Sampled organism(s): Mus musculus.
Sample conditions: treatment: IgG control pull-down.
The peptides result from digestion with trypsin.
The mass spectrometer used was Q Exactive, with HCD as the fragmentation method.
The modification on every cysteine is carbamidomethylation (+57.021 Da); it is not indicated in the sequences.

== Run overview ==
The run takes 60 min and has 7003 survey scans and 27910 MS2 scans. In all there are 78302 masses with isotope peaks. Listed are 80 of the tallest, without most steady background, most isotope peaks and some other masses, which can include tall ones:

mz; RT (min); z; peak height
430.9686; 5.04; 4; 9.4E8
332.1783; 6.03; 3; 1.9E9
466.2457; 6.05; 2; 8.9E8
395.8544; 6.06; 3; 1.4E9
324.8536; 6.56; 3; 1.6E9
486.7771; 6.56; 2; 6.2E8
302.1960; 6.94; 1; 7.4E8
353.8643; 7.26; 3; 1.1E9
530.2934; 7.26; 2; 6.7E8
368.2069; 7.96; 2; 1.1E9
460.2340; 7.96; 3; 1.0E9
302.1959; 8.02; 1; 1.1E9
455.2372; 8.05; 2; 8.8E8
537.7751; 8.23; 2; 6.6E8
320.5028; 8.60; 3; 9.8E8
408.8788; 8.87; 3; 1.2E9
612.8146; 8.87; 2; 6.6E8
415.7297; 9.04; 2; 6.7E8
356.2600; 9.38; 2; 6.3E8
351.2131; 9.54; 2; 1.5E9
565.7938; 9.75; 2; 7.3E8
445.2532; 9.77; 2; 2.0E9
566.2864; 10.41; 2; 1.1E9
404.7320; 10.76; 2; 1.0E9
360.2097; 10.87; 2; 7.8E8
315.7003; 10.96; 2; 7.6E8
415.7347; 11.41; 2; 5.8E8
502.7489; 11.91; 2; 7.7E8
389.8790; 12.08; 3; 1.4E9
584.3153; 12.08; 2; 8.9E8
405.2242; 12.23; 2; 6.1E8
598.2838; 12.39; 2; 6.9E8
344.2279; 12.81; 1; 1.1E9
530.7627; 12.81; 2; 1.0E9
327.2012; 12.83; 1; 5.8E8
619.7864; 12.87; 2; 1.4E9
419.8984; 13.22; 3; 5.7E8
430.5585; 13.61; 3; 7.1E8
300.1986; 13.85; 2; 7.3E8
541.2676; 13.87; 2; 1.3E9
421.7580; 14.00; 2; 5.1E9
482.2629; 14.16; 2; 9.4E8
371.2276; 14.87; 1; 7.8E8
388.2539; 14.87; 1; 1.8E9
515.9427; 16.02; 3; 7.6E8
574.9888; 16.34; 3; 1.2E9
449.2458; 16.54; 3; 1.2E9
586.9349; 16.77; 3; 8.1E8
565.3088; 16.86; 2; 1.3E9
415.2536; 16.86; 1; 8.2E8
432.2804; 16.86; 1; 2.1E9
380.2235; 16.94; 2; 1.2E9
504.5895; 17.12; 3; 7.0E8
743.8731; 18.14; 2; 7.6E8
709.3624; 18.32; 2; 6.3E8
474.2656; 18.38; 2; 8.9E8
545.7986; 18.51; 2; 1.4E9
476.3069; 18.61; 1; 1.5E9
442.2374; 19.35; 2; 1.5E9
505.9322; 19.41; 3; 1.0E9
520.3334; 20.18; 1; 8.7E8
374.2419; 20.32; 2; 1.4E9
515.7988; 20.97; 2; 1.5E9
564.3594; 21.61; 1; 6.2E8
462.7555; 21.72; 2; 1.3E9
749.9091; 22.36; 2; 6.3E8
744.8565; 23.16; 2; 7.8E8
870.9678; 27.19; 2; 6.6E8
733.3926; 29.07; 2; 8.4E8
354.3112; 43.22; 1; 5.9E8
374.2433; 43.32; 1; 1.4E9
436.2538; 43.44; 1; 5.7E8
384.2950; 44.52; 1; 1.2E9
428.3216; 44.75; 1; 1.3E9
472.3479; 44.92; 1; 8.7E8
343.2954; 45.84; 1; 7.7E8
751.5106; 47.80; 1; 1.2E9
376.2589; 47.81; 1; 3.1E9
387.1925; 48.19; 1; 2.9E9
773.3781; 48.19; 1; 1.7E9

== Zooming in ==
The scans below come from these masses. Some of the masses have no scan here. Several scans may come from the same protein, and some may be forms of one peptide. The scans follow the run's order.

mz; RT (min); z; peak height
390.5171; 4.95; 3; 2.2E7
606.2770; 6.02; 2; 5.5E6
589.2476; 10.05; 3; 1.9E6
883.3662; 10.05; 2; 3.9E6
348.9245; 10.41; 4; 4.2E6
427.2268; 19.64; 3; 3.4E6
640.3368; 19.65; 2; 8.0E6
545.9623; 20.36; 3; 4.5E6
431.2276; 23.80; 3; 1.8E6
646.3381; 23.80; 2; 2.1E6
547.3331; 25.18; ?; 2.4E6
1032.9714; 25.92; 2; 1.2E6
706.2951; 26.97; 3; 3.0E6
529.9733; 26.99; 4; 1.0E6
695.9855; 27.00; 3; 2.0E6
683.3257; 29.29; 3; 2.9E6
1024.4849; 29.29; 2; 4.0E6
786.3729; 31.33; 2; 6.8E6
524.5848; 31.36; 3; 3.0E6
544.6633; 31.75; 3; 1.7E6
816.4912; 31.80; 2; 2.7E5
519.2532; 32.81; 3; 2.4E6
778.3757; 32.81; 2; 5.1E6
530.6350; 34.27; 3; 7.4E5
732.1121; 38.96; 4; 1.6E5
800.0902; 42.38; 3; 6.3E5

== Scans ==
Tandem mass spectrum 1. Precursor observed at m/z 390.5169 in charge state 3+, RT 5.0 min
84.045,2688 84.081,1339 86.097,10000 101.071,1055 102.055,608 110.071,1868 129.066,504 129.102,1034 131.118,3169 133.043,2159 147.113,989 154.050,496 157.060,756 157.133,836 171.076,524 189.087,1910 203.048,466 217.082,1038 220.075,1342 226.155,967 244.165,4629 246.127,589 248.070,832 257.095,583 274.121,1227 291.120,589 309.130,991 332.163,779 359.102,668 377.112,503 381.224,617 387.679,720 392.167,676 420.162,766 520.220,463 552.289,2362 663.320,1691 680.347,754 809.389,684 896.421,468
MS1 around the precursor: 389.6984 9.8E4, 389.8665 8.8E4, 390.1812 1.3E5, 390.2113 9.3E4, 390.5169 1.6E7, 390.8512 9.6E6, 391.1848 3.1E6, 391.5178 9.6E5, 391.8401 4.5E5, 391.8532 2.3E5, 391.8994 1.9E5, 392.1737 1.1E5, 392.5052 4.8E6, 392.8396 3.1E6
Interpretation: LCSEQGNHPK [0.99]
Explained peaks:
147.11: y1
244.17: y2
381.22: y3
552.29: y5
680.35: y6
809.39: y7
896.42: y8
274.12: b2
129.10: y1-H2O
226.16: y2-H2O
663.32: y6-NH3
332.16: y6-NH3²⁺
520.22: y9-NH3²⁺
246.13: a2
189.09: int(SE-CO)
217.08: int(SE)
220.08: int(CS-CO)
248.07: int(CS)
309.13: int(GNH)
359.10: int(CSE-H2O)
377.11: int(CSE)
84.05: Imm-E-H2O
84.08: Imm-K-NH3
86.10: Imm-L/I
101.07: Imm-Q
102.06: Imm-E
110.07: Imm-H
133.04: Imm-C(cam)

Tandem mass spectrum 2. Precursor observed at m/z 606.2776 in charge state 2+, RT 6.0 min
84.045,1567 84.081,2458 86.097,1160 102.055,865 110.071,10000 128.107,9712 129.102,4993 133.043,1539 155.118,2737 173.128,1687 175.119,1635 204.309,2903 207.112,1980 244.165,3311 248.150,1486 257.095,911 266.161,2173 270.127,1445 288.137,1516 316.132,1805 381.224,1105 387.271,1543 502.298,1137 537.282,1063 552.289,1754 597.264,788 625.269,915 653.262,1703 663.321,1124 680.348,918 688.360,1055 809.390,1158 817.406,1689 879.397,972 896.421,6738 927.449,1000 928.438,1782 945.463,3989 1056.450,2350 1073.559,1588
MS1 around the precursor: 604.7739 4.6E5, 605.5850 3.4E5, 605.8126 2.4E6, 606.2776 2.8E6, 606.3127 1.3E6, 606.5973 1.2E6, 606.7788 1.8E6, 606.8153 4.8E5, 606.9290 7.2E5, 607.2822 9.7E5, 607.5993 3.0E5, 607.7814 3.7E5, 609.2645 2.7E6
Compared with scan 1, the neutral mass is about 42.01 Da heavier. The peaks in common include that scan's y2, y3, y5, y6, y7 and y8. Shifted by that mass: that scan's b2 to 316.13.
Interpretation: [Acetyl]-LCSEQGNHPK [0.80]
Explained peaks:
244.17: y2
381.22: y3
552.29: y5
680.35: y6
809.39: y7
896.42: y8
1056.45: y9
316.13: b2
129.10: y1-H2O
663.32: y6-NH3
879.40: y8-NH3
128.11: a1
288.14: a2
84.05: Imm-E-H2O
84.08: Imm-K-NH3
86.10: Imm-L/I
102.06: Imm-E
110.07: Imm-H
133.04: Imm-C(cam)

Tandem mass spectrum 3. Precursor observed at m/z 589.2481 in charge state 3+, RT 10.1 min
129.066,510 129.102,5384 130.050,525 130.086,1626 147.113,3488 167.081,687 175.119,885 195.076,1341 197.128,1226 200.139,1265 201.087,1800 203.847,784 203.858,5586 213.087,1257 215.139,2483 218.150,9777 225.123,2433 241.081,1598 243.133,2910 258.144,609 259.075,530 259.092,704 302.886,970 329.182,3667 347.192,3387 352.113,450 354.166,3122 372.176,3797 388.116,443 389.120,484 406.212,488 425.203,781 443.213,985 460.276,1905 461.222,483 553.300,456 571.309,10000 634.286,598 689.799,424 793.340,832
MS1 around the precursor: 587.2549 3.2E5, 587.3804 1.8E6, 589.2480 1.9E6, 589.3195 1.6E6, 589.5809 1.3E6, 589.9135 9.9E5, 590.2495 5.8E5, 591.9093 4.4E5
Interpretation: [Gln->pyro-Glu]-QEEEM[Oxidation]QAKEEEMQK [0.90]
Explained peaks:
147.11: y1
406.21: y3
793.34: y6
461.22: y7²⁺
634.29: y10²⁺
241.08: b2
129.10: y1-H2O
130.09: y1-NH3
258.14: y2-NH3
689.80: y11-H2O²⁺
352.11: b3-H2O
213.09: a2

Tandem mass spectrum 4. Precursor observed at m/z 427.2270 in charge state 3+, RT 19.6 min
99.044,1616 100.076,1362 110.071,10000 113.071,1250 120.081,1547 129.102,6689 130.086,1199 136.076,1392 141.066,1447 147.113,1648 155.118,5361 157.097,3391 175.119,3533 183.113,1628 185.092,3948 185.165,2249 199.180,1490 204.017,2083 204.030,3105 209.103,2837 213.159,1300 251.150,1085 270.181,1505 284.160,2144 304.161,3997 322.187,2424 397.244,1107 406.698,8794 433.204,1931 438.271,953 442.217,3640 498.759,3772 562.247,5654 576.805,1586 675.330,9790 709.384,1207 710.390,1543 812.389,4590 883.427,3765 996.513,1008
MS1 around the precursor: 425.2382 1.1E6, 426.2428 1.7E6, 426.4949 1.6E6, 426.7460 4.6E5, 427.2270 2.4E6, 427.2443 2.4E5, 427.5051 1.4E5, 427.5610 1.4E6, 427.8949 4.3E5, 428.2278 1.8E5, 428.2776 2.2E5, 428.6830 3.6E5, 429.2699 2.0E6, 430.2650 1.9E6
Interpretation: [Delta:H(2)C(2)]-TGVLAHLEEER [0.85]
Explained peaks:
175.12: y1
304.16: y2
433.20: y3
562.25: y4
675.33: y5
812.39: y6
406.70: y6²⁺
883.43: y7
442.22: y7²⁺
996.51: y8
498.76: y8²⁺
576.81: y10²⁺
185.09: b2
284.16: b3
397.24: b4
100.08: a1
157.10: a2
185.17: int(VL-CO)
209.10: int(AH)
213.16: int(VL)
251.15: int(HL)
270.18: int(GVL)
322.19: int(LAH)
110.07: Imm-H

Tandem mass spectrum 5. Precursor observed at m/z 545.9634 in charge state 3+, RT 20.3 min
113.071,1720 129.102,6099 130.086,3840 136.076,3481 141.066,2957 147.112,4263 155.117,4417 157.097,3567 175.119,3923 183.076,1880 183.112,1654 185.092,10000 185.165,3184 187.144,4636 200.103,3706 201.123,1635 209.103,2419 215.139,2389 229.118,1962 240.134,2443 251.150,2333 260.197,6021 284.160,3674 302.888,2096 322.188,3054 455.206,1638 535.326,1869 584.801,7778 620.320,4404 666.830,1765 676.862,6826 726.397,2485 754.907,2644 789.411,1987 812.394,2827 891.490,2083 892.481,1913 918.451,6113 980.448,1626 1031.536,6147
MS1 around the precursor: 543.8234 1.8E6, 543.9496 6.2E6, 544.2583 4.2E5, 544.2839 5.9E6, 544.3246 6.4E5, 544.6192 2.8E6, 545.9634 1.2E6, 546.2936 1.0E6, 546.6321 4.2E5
Against scan 4, this peptide measures about 356.21 Da heavier. Shared peaks include that scan's b2 and b3. Moved by the same mass, divided by the ion's charge: that scan's y3 to 789.41 (y6 here), y4 to 918.45 (y7 here), y5 to 1031.54 (y8 here), y6²⁺ to 584.80 (y9²⁺ here), y7²⁺ to 620.32 (y10²⁺ here).
Interpretation: [Delta:H(2)C(2)]-TGVLAHLEEERDLK [0.80]
Explained peaks:
147.11: y1
260.20: y2
789.41: y6
918.45: y7
1031.54: y8
584.80: y9²⁺
620.32: y10²⁺
676.86: y11²⁺
726.40: y12²⁺
754.91: y13²⁺
185.09: b2
284.16: b3
129.10: y1-H2O
130.09: y1-NH3
157.10: a2
201.12: int(DL-CO)
209.10: int(AH)
229.12: int(DL)
251.15: int(HL)
322.19: int(LAH)

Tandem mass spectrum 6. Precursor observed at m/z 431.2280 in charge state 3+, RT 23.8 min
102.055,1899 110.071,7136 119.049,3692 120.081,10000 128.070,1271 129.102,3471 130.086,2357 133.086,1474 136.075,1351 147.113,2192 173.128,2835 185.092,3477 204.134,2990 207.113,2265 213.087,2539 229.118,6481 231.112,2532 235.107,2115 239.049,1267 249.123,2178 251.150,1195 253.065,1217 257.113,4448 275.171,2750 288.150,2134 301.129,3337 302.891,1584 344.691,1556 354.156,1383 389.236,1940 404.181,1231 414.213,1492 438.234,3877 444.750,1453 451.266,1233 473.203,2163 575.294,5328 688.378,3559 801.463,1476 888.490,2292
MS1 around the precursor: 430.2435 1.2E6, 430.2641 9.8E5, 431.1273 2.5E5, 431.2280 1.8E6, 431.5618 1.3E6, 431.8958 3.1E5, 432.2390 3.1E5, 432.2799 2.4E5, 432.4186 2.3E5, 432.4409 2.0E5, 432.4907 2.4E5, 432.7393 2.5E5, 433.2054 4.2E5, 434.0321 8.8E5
Interpretation: [Delta:H(2)C(2)]-TEFSIIHYAGK [0.85]
Explained peaks:
147.11: y1
204.13: y2
275.17: y3
438.23: y4
575.29: y5
288.15: y5²⁺
688.38: y6
344.69: y6²⁺
801.46: y7
888.49: y8
444.75: y8²⁺
128.07: b1
257.11: b2
404.18: b3
129.10: y1-H2O
130.09: y1-NH3
473.20: b4-H2O
229.12: a2
207.11: int(FS-CO)
235.11: int(FS)
251.15: int(IH)
301.13: int(HY)
414.21: int(IHY)
451.27: int(SIIH)
102.06: Imm-E
110.07: Imm-H
120.08: Imm-F
136.08: Imm-Y

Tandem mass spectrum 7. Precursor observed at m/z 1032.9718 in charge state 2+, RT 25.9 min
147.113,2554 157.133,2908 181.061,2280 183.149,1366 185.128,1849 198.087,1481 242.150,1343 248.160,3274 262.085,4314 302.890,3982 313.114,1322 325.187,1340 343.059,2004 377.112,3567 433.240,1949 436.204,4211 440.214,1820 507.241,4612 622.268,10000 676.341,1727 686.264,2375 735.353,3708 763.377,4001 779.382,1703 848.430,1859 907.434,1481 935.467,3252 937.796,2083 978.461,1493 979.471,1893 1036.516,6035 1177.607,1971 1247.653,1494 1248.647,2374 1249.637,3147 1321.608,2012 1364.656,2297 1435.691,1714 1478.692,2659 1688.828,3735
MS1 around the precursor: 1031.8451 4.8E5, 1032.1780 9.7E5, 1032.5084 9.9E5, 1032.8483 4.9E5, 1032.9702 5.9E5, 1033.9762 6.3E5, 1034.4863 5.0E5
Interpretation: NM[Oxidation]DPLNDNVTSLLN[Deamidated]ASSDK [0.99]
Explained peaks:
147.11: y1
436.20: y4
507.24: y5
622.27: y6
735.35: y7
848.43: y8
935.47: y9
1036.52: y10
1249.64: y12
1364.66: y13
1478.69: y14
1688.83: y16
262.09: b2
377.11: b3
198.09: b2-CH4SO
313.11: b3-CH4SO
325.19: int(PLN)
440.21: int(DPLN)

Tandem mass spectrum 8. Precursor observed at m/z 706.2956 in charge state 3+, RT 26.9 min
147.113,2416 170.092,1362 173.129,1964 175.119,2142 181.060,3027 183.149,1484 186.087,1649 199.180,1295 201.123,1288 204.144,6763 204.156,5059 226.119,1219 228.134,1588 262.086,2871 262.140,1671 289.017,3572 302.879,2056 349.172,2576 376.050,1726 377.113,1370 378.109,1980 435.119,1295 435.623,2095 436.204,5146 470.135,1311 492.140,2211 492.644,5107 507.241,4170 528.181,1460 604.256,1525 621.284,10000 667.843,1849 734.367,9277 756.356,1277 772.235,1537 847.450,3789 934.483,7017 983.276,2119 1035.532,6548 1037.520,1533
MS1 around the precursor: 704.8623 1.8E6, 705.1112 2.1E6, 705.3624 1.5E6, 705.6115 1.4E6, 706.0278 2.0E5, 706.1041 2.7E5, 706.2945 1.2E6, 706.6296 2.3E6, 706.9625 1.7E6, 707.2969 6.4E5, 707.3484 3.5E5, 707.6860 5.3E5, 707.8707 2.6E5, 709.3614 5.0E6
Relative to scan 7, the neutral mass is about 51.94 Da heavier. The peaks in common include that scan's b2, y1, y4 and y5.
Interpretation: NM[Oxidation]DPLNDNVTSLLNASSDK + an iron(III) ion in place of three protons (+52.911 Da) (site open) [0.90]
Explained peaks:
147.11: y1
262.14: y2
349.17: y3
436.20: y4
507.24: y5
621.28: y6
734.37: y7
847.45: y8
934.48: y9
1035.53: y10
262.09: b2
983.28: b8
604.26: y6-NH3
173.13: int(VT-CO)
186.09: int(NA)
201.12: int(VT)
228.13: int(LN)

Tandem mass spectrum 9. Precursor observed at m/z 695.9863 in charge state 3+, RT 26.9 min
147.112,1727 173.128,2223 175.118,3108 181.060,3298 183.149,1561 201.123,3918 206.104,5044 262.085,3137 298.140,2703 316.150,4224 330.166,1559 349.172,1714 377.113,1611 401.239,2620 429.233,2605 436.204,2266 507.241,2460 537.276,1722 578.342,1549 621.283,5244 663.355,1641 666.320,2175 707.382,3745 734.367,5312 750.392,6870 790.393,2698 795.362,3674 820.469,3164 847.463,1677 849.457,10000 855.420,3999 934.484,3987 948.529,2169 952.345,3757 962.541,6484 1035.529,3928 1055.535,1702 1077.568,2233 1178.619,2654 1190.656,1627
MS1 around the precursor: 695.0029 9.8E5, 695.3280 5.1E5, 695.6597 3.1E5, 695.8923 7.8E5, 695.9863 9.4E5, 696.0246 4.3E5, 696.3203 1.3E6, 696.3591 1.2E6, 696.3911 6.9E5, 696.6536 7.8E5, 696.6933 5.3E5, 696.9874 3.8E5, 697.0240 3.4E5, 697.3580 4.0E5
Compared with scan 7, the neutral mass is about 21.01 Da heavier. The peaks in common include that scan's b2, b3, y1, y4 and y5.
Interpretation: NM[Oxidation]DPLNDNVTSLLNASSDK with a sodium ion in place of a proton (+21.982 Da); the site is not settled [0.90]
Explained peaks:
147.11: y1
349.17: y3
436.20: y4
507.24: y5
621.28: y6
734.37: y7
934.48: y9
1035.53: y10
855.42: y16²⁺
262.09: b2
377.11: b3
952.35: b8
401.24: int(VTSL)

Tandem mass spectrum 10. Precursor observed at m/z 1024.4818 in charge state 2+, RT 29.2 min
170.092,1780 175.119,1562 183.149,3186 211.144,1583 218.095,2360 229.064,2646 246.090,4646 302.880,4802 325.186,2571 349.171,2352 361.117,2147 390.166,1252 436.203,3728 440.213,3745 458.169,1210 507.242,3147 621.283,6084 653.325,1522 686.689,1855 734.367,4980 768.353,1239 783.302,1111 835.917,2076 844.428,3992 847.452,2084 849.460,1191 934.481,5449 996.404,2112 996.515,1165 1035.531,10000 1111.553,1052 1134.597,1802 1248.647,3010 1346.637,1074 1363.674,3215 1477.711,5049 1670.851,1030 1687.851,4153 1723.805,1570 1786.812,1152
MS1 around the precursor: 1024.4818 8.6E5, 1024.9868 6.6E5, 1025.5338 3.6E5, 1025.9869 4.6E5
Relative to scan 9, the neutral mass is about 37.99 Da lighter. Shared peaks include that scan's y3, y4, y5, y6, y7, y9 and y10.
Interpretation: NMDPLNDNVTSLLNASSDK [0.99]
Explained peaks:
349.17: y3
436.20: y4
507.24: y5
621.28: y6
734.37: y7
847.45: y8
934.48: y9
1035.53: y10
1134.60: y11
1248.65: y12
1363.67: y13
1477.71: y14
1687.85: y16
844.43: y16²⁺
246.09: b2
361.12: b3
458.17: b4
1786.81: b17
1346.64: y13-NH3
835.92: y16-NH3²⁺
229.06: b2-NH3
783.30: b7-NH3
996.40: b9-NH3
218.10: a2
183.15: int(PL-CO)
211.14: int(PL)
325.19: int(PLN)
440.21: int(DPLN)
653.33: int(PLNDNV)

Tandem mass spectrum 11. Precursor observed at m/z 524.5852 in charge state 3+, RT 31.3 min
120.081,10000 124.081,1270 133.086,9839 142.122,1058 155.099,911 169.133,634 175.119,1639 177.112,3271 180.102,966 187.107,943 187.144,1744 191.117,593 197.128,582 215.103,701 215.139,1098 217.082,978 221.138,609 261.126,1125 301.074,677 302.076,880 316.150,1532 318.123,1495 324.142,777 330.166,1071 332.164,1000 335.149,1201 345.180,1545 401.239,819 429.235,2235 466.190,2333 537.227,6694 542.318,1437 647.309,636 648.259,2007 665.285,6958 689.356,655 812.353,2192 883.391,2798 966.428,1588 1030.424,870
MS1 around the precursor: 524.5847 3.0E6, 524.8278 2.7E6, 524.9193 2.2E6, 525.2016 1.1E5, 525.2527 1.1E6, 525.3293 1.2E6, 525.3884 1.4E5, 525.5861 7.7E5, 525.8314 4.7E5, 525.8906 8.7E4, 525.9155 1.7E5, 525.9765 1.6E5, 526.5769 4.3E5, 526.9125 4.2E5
Interpretation: ITDVIM[Oxidation]AFQAMCR [0.99]
Explained peaks:
175.12: y1
335.15: y2
466.19: y3
537.23: y4
665.29: y5
812.35: y6
883.39: y7
1030.42: y8
215.14: b2
330.17: b3
429.24: b4
542.32: b5
689.36: b6
318.12: y2-NH3
648.26: y5-NH3
966.43: y8-CH4SO
197.13: b2-H2O
187.14: a2
401.24: a4
187.11: int(DV-CO)
215.10: int(DV)
217.08: int(TD)
261.13: int(IM[Oxidation])
316.15: int(TDV)
332.16: int(IM[Oxidation]A)
120.08: Imm-F

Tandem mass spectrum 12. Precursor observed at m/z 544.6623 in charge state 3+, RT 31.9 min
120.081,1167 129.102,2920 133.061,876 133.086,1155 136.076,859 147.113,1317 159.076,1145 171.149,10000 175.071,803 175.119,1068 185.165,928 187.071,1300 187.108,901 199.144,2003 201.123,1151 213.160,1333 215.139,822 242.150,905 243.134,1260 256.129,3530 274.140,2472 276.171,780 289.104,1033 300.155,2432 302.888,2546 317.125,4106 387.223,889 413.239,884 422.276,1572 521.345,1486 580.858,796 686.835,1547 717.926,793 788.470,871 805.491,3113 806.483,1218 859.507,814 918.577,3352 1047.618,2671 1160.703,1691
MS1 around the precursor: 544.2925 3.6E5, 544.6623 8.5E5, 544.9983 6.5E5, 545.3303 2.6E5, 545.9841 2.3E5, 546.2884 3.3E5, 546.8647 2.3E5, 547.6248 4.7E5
Interpretation: VVSSVLQ[Deamidated]LGNIVFKK [0.99]
Explained peaks:
147.11: y1
422.28: y3
521.35: y4
805.49: y7
918.58: y8
1047.62: y9
1160.70: y10
580.86: y10²⁺
199.14: b2
129.10: y1-H2O
788.47: y7-NH3
171.15: a2
175.07: int(SS)
185.17: int(VL-CO)
187.11: int(VS)
213.16: int(VL)
215.14: int(LQ[Deamidated]-CO)
243.13: int(LQ[Deamidated])
256.13: int(VSS-H2O)
274.14: int(VSS)
276.17: int(FK)
300.16: int(Q[Deamidated]LG)
387.22: int(SSVL)
413.24: int(LQ[Deamidated]LG)
120.08: Imm-F

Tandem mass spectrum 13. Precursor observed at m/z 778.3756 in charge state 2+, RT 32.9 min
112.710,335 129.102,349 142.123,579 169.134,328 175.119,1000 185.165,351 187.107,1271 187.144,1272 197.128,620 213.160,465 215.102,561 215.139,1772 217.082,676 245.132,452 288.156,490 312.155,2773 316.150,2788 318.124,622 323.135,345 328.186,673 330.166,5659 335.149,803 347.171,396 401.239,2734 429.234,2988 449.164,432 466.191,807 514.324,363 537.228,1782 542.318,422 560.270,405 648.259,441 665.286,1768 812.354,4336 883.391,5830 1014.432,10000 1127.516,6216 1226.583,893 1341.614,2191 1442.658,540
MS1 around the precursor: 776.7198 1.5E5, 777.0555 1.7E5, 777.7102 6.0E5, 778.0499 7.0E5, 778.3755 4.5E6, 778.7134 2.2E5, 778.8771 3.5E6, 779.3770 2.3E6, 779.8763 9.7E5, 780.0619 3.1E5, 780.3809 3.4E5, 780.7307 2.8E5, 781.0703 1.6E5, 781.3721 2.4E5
Relative to scan 11, this peptide measures about 16.00 Da lighter. Shared peaks include scan 11's b5, y1, y2, y3, y4, y5, y6 and y7. Shifted by that mass: scan 11's y8 to 1014.43.
Interpretation: ITDVIMAFQAMCR [0.99]
Explained peaks:
175.12: y1
335.15: y2
466.19: y3
537.23: y4
665.29: y5
812.35: y6
883.39: y7
1014.43: y8
1127.52: y9
1226.58: y10
1341.61: y11
1442.66: y12
215.14: b2
330.17: b3
429.23: b4
542.32: b5
318.12: y2-NH3
449.16: y3-NH3
648.26: y5-NH3
197.13: b2-H2O
312.16: b3-H2O
187.14: a2
401.24: a4
514.32: a5
185.17: int(VI-CO)
187.11: int(DV-CO)
213.16: int(VI)
215.10: int(DV)
217.08: int(TD)
245.13: int(IM)
316.15: int(TDV)
328.19: int(DVI)
347.17: int(AFQ)

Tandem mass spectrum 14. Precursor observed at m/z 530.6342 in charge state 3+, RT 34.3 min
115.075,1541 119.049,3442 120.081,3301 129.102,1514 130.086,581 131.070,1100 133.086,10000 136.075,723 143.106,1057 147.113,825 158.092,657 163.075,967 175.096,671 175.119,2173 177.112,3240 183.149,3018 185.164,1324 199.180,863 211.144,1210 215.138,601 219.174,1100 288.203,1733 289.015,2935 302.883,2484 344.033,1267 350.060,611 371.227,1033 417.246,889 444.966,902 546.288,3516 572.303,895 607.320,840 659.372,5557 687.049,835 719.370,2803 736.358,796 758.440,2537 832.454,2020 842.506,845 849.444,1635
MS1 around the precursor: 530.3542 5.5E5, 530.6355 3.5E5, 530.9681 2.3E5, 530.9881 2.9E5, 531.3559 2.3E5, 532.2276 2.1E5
Interpretation: SGKLDAFLVLEQ[Deamidated]LR [0.99]
Explained peaks:
175.12: y1
288.20: y2
417.25: y3
546.29: y4
659.37: y5
758.44: y6
572.30: b6
719.37: b7
832.45: b8
158.09: y1-NH3
120.08: Imm-F

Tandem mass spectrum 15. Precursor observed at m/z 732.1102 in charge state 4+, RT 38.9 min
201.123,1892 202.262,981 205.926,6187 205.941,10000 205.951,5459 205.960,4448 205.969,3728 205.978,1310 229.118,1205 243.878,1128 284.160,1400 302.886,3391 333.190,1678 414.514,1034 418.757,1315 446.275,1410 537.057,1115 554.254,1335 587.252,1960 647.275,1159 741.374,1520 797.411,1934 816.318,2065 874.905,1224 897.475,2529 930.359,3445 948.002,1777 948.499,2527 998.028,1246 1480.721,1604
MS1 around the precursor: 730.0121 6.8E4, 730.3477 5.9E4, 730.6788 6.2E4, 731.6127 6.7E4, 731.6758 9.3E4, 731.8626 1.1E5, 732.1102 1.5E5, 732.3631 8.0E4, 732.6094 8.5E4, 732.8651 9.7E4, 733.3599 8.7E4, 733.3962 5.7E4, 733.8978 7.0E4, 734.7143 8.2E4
Interpretation: NM[Oxidation]DPLNDNVTSLLNASSDKFVADLWK picked at isotope +2 [0.75]; alternatively NMDP[Oxidation]LNDNVTSLLNASSDKFVADLWK picked at isotope +2 [0.15]
Same sequence; the site is what is uncertain.
Explained peaks under the best match:
333.19: y2
446.28: y3
1480.72: y13
797.41: y14²⁺
897.48: y16²⁺
948.00: y17²⁺
587.25: b5
816.32: b7
930.36: b8
554.25: int(PLNDN)
948.50: y17²⁺ iso1

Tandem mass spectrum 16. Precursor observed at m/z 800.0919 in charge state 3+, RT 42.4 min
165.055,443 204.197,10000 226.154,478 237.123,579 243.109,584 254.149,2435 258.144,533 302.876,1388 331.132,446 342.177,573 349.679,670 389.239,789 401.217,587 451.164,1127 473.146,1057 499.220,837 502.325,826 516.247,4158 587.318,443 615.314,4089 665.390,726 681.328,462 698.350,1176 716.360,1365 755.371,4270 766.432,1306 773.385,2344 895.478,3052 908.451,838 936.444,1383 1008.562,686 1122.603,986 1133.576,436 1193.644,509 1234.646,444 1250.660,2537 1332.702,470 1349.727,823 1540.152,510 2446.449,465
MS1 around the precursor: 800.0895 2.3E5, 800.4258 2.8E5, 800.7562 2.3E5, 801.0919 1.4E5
Interpretation: [Delta:H(2)C(2)]-INFDVTGYIVGANIETYLLEK [0.90]
Explained peaks:
389.24: y3
502.33: y4
665.39: y5
766.43: y6
895.48: y7
1008.56: y8
1122.60: y9
1193.64: y10
1250.66: y11
1349.73: y12
254.15: b2
401.22: b3
516.25: b4
615.31: b5
716.36: b6
773.39: b7
936.44: b8
258.14: y2-H2O
1332.70: y12-NH3
237.12: b2-NH3
499.22: b4-NH3
698.35: b6-H2O
755.37: b7-H2O
226.15: a2
587.32: a5
908.45: a8
243.11: int(GAN)
342.18: int(VGAN)

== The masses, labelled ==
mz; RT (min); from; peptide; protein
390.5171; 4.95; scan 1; LCSEQGNHPK; Myh11
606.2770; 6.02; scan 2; [Acetyl]-LCSEQGNHPK (uncertain); Myh11, if the peptide is right
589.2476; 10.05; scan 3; [Gln->pyro-Glu]-QEEEM[Oxidation]QAKEEEMQK; Myh11
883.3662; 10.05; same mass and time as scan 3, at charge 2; [Gln->pyro-Glu]-QEEEM[Oxidation]QAKEEEMQK; Myh11
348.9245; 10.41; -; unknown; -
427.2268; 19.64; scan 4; [Delta:H(2)C(2)]-TGVLAHLEEER; Myh11
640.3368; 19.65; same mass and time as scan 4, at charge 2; [Delta:H(2)C(2)]-TGVLAHLEEER; Myh11
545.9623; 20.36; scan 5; [Delta:H(2)C(2)]-TGVLAHLEEERDLK (uncertain); Myh11, if the peptide is right
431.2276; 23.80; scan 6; [Delta:H(2)C(2)]-TEFSIIHYAGK; Myh11
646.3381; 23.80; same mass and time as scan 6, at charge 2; [Delta:H(2)C(2)]-TEFSIIHYAGK; Myh11
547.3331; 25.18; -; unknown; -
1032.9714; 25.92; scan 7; NM[Oxidation]DPLNDNVTSLLN[Deamidated]ASSDK; Myh11
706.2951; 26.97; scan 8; NM[Oxidation]DPLNDNVTSLLNASSDK with an iron(III) ion in place of three protons (+52.911 Da) (unlocalised); Myh11
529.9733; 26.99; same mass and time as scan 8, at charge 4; NM[Oxidation]DPLNDNVTSLLNASSDK + an iron(III) ion in place of three protons (+52.911 Da) (site open); Myh11
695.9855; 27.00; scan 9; NM[Oxidation]DPLNDNVTSLLNASSDK and a sodium ion in place of a proton (+21.982 Da), position not fixed by the fragments; Myh11
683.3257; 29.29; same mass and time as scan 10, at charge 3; NMDPLNDNVTSLLNASSDK; Myh11
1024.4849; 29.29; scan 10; NMDPLNDNVTSLLNASSDK; Myh11
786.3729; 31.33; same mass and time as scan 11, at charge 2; ITDVIM[Oxidation]AFQAMCR; Myh11
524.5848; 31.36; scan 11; ITDVIM[Oxidation]AFQAMCR; Myh11
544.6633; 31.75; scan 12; VVSSVLQ[Deamidated]LGNIVFKK; Myh11
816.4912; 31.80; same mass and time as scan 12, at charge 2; VVSSVLQ[Deamidated]LGNIVFKK; Myh11
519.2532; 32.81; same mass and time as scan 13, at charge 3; ITDVIMAFQAMCR; Myh11
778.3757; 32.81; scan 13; ITDVIMAFQAMCR; Myh11
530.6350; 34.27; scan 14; SGKLDAFLVLEQ[Deamidated]LR; Myh11
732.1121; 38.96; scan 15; NM[Oxidation]DPLNDNVTSLLNASSDKFVADLWK picked at isotope +2 (site uncertain); Myh11
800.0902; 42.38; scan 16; [Delta:H(2)C(2)]-INFDVTGYIVGANIETYLLEK; Myh11 (or a close relative)

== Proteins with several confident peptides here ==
- Scans 1, 3, 4, 6, 7, 8, 9, 10, 11, 12, 13, 14, 15 and 16: 10 peptides of Myosin-11 (Myh11, O08638). These scans cover residues 248-268, 349-363, 553-562, 573-583, 595-620, 687-700, 772-782, 786-798 and 850-863 of its 1972 residues. 1 of the peptides could also come from a close relative. Scans 2 and 5 may belong here too.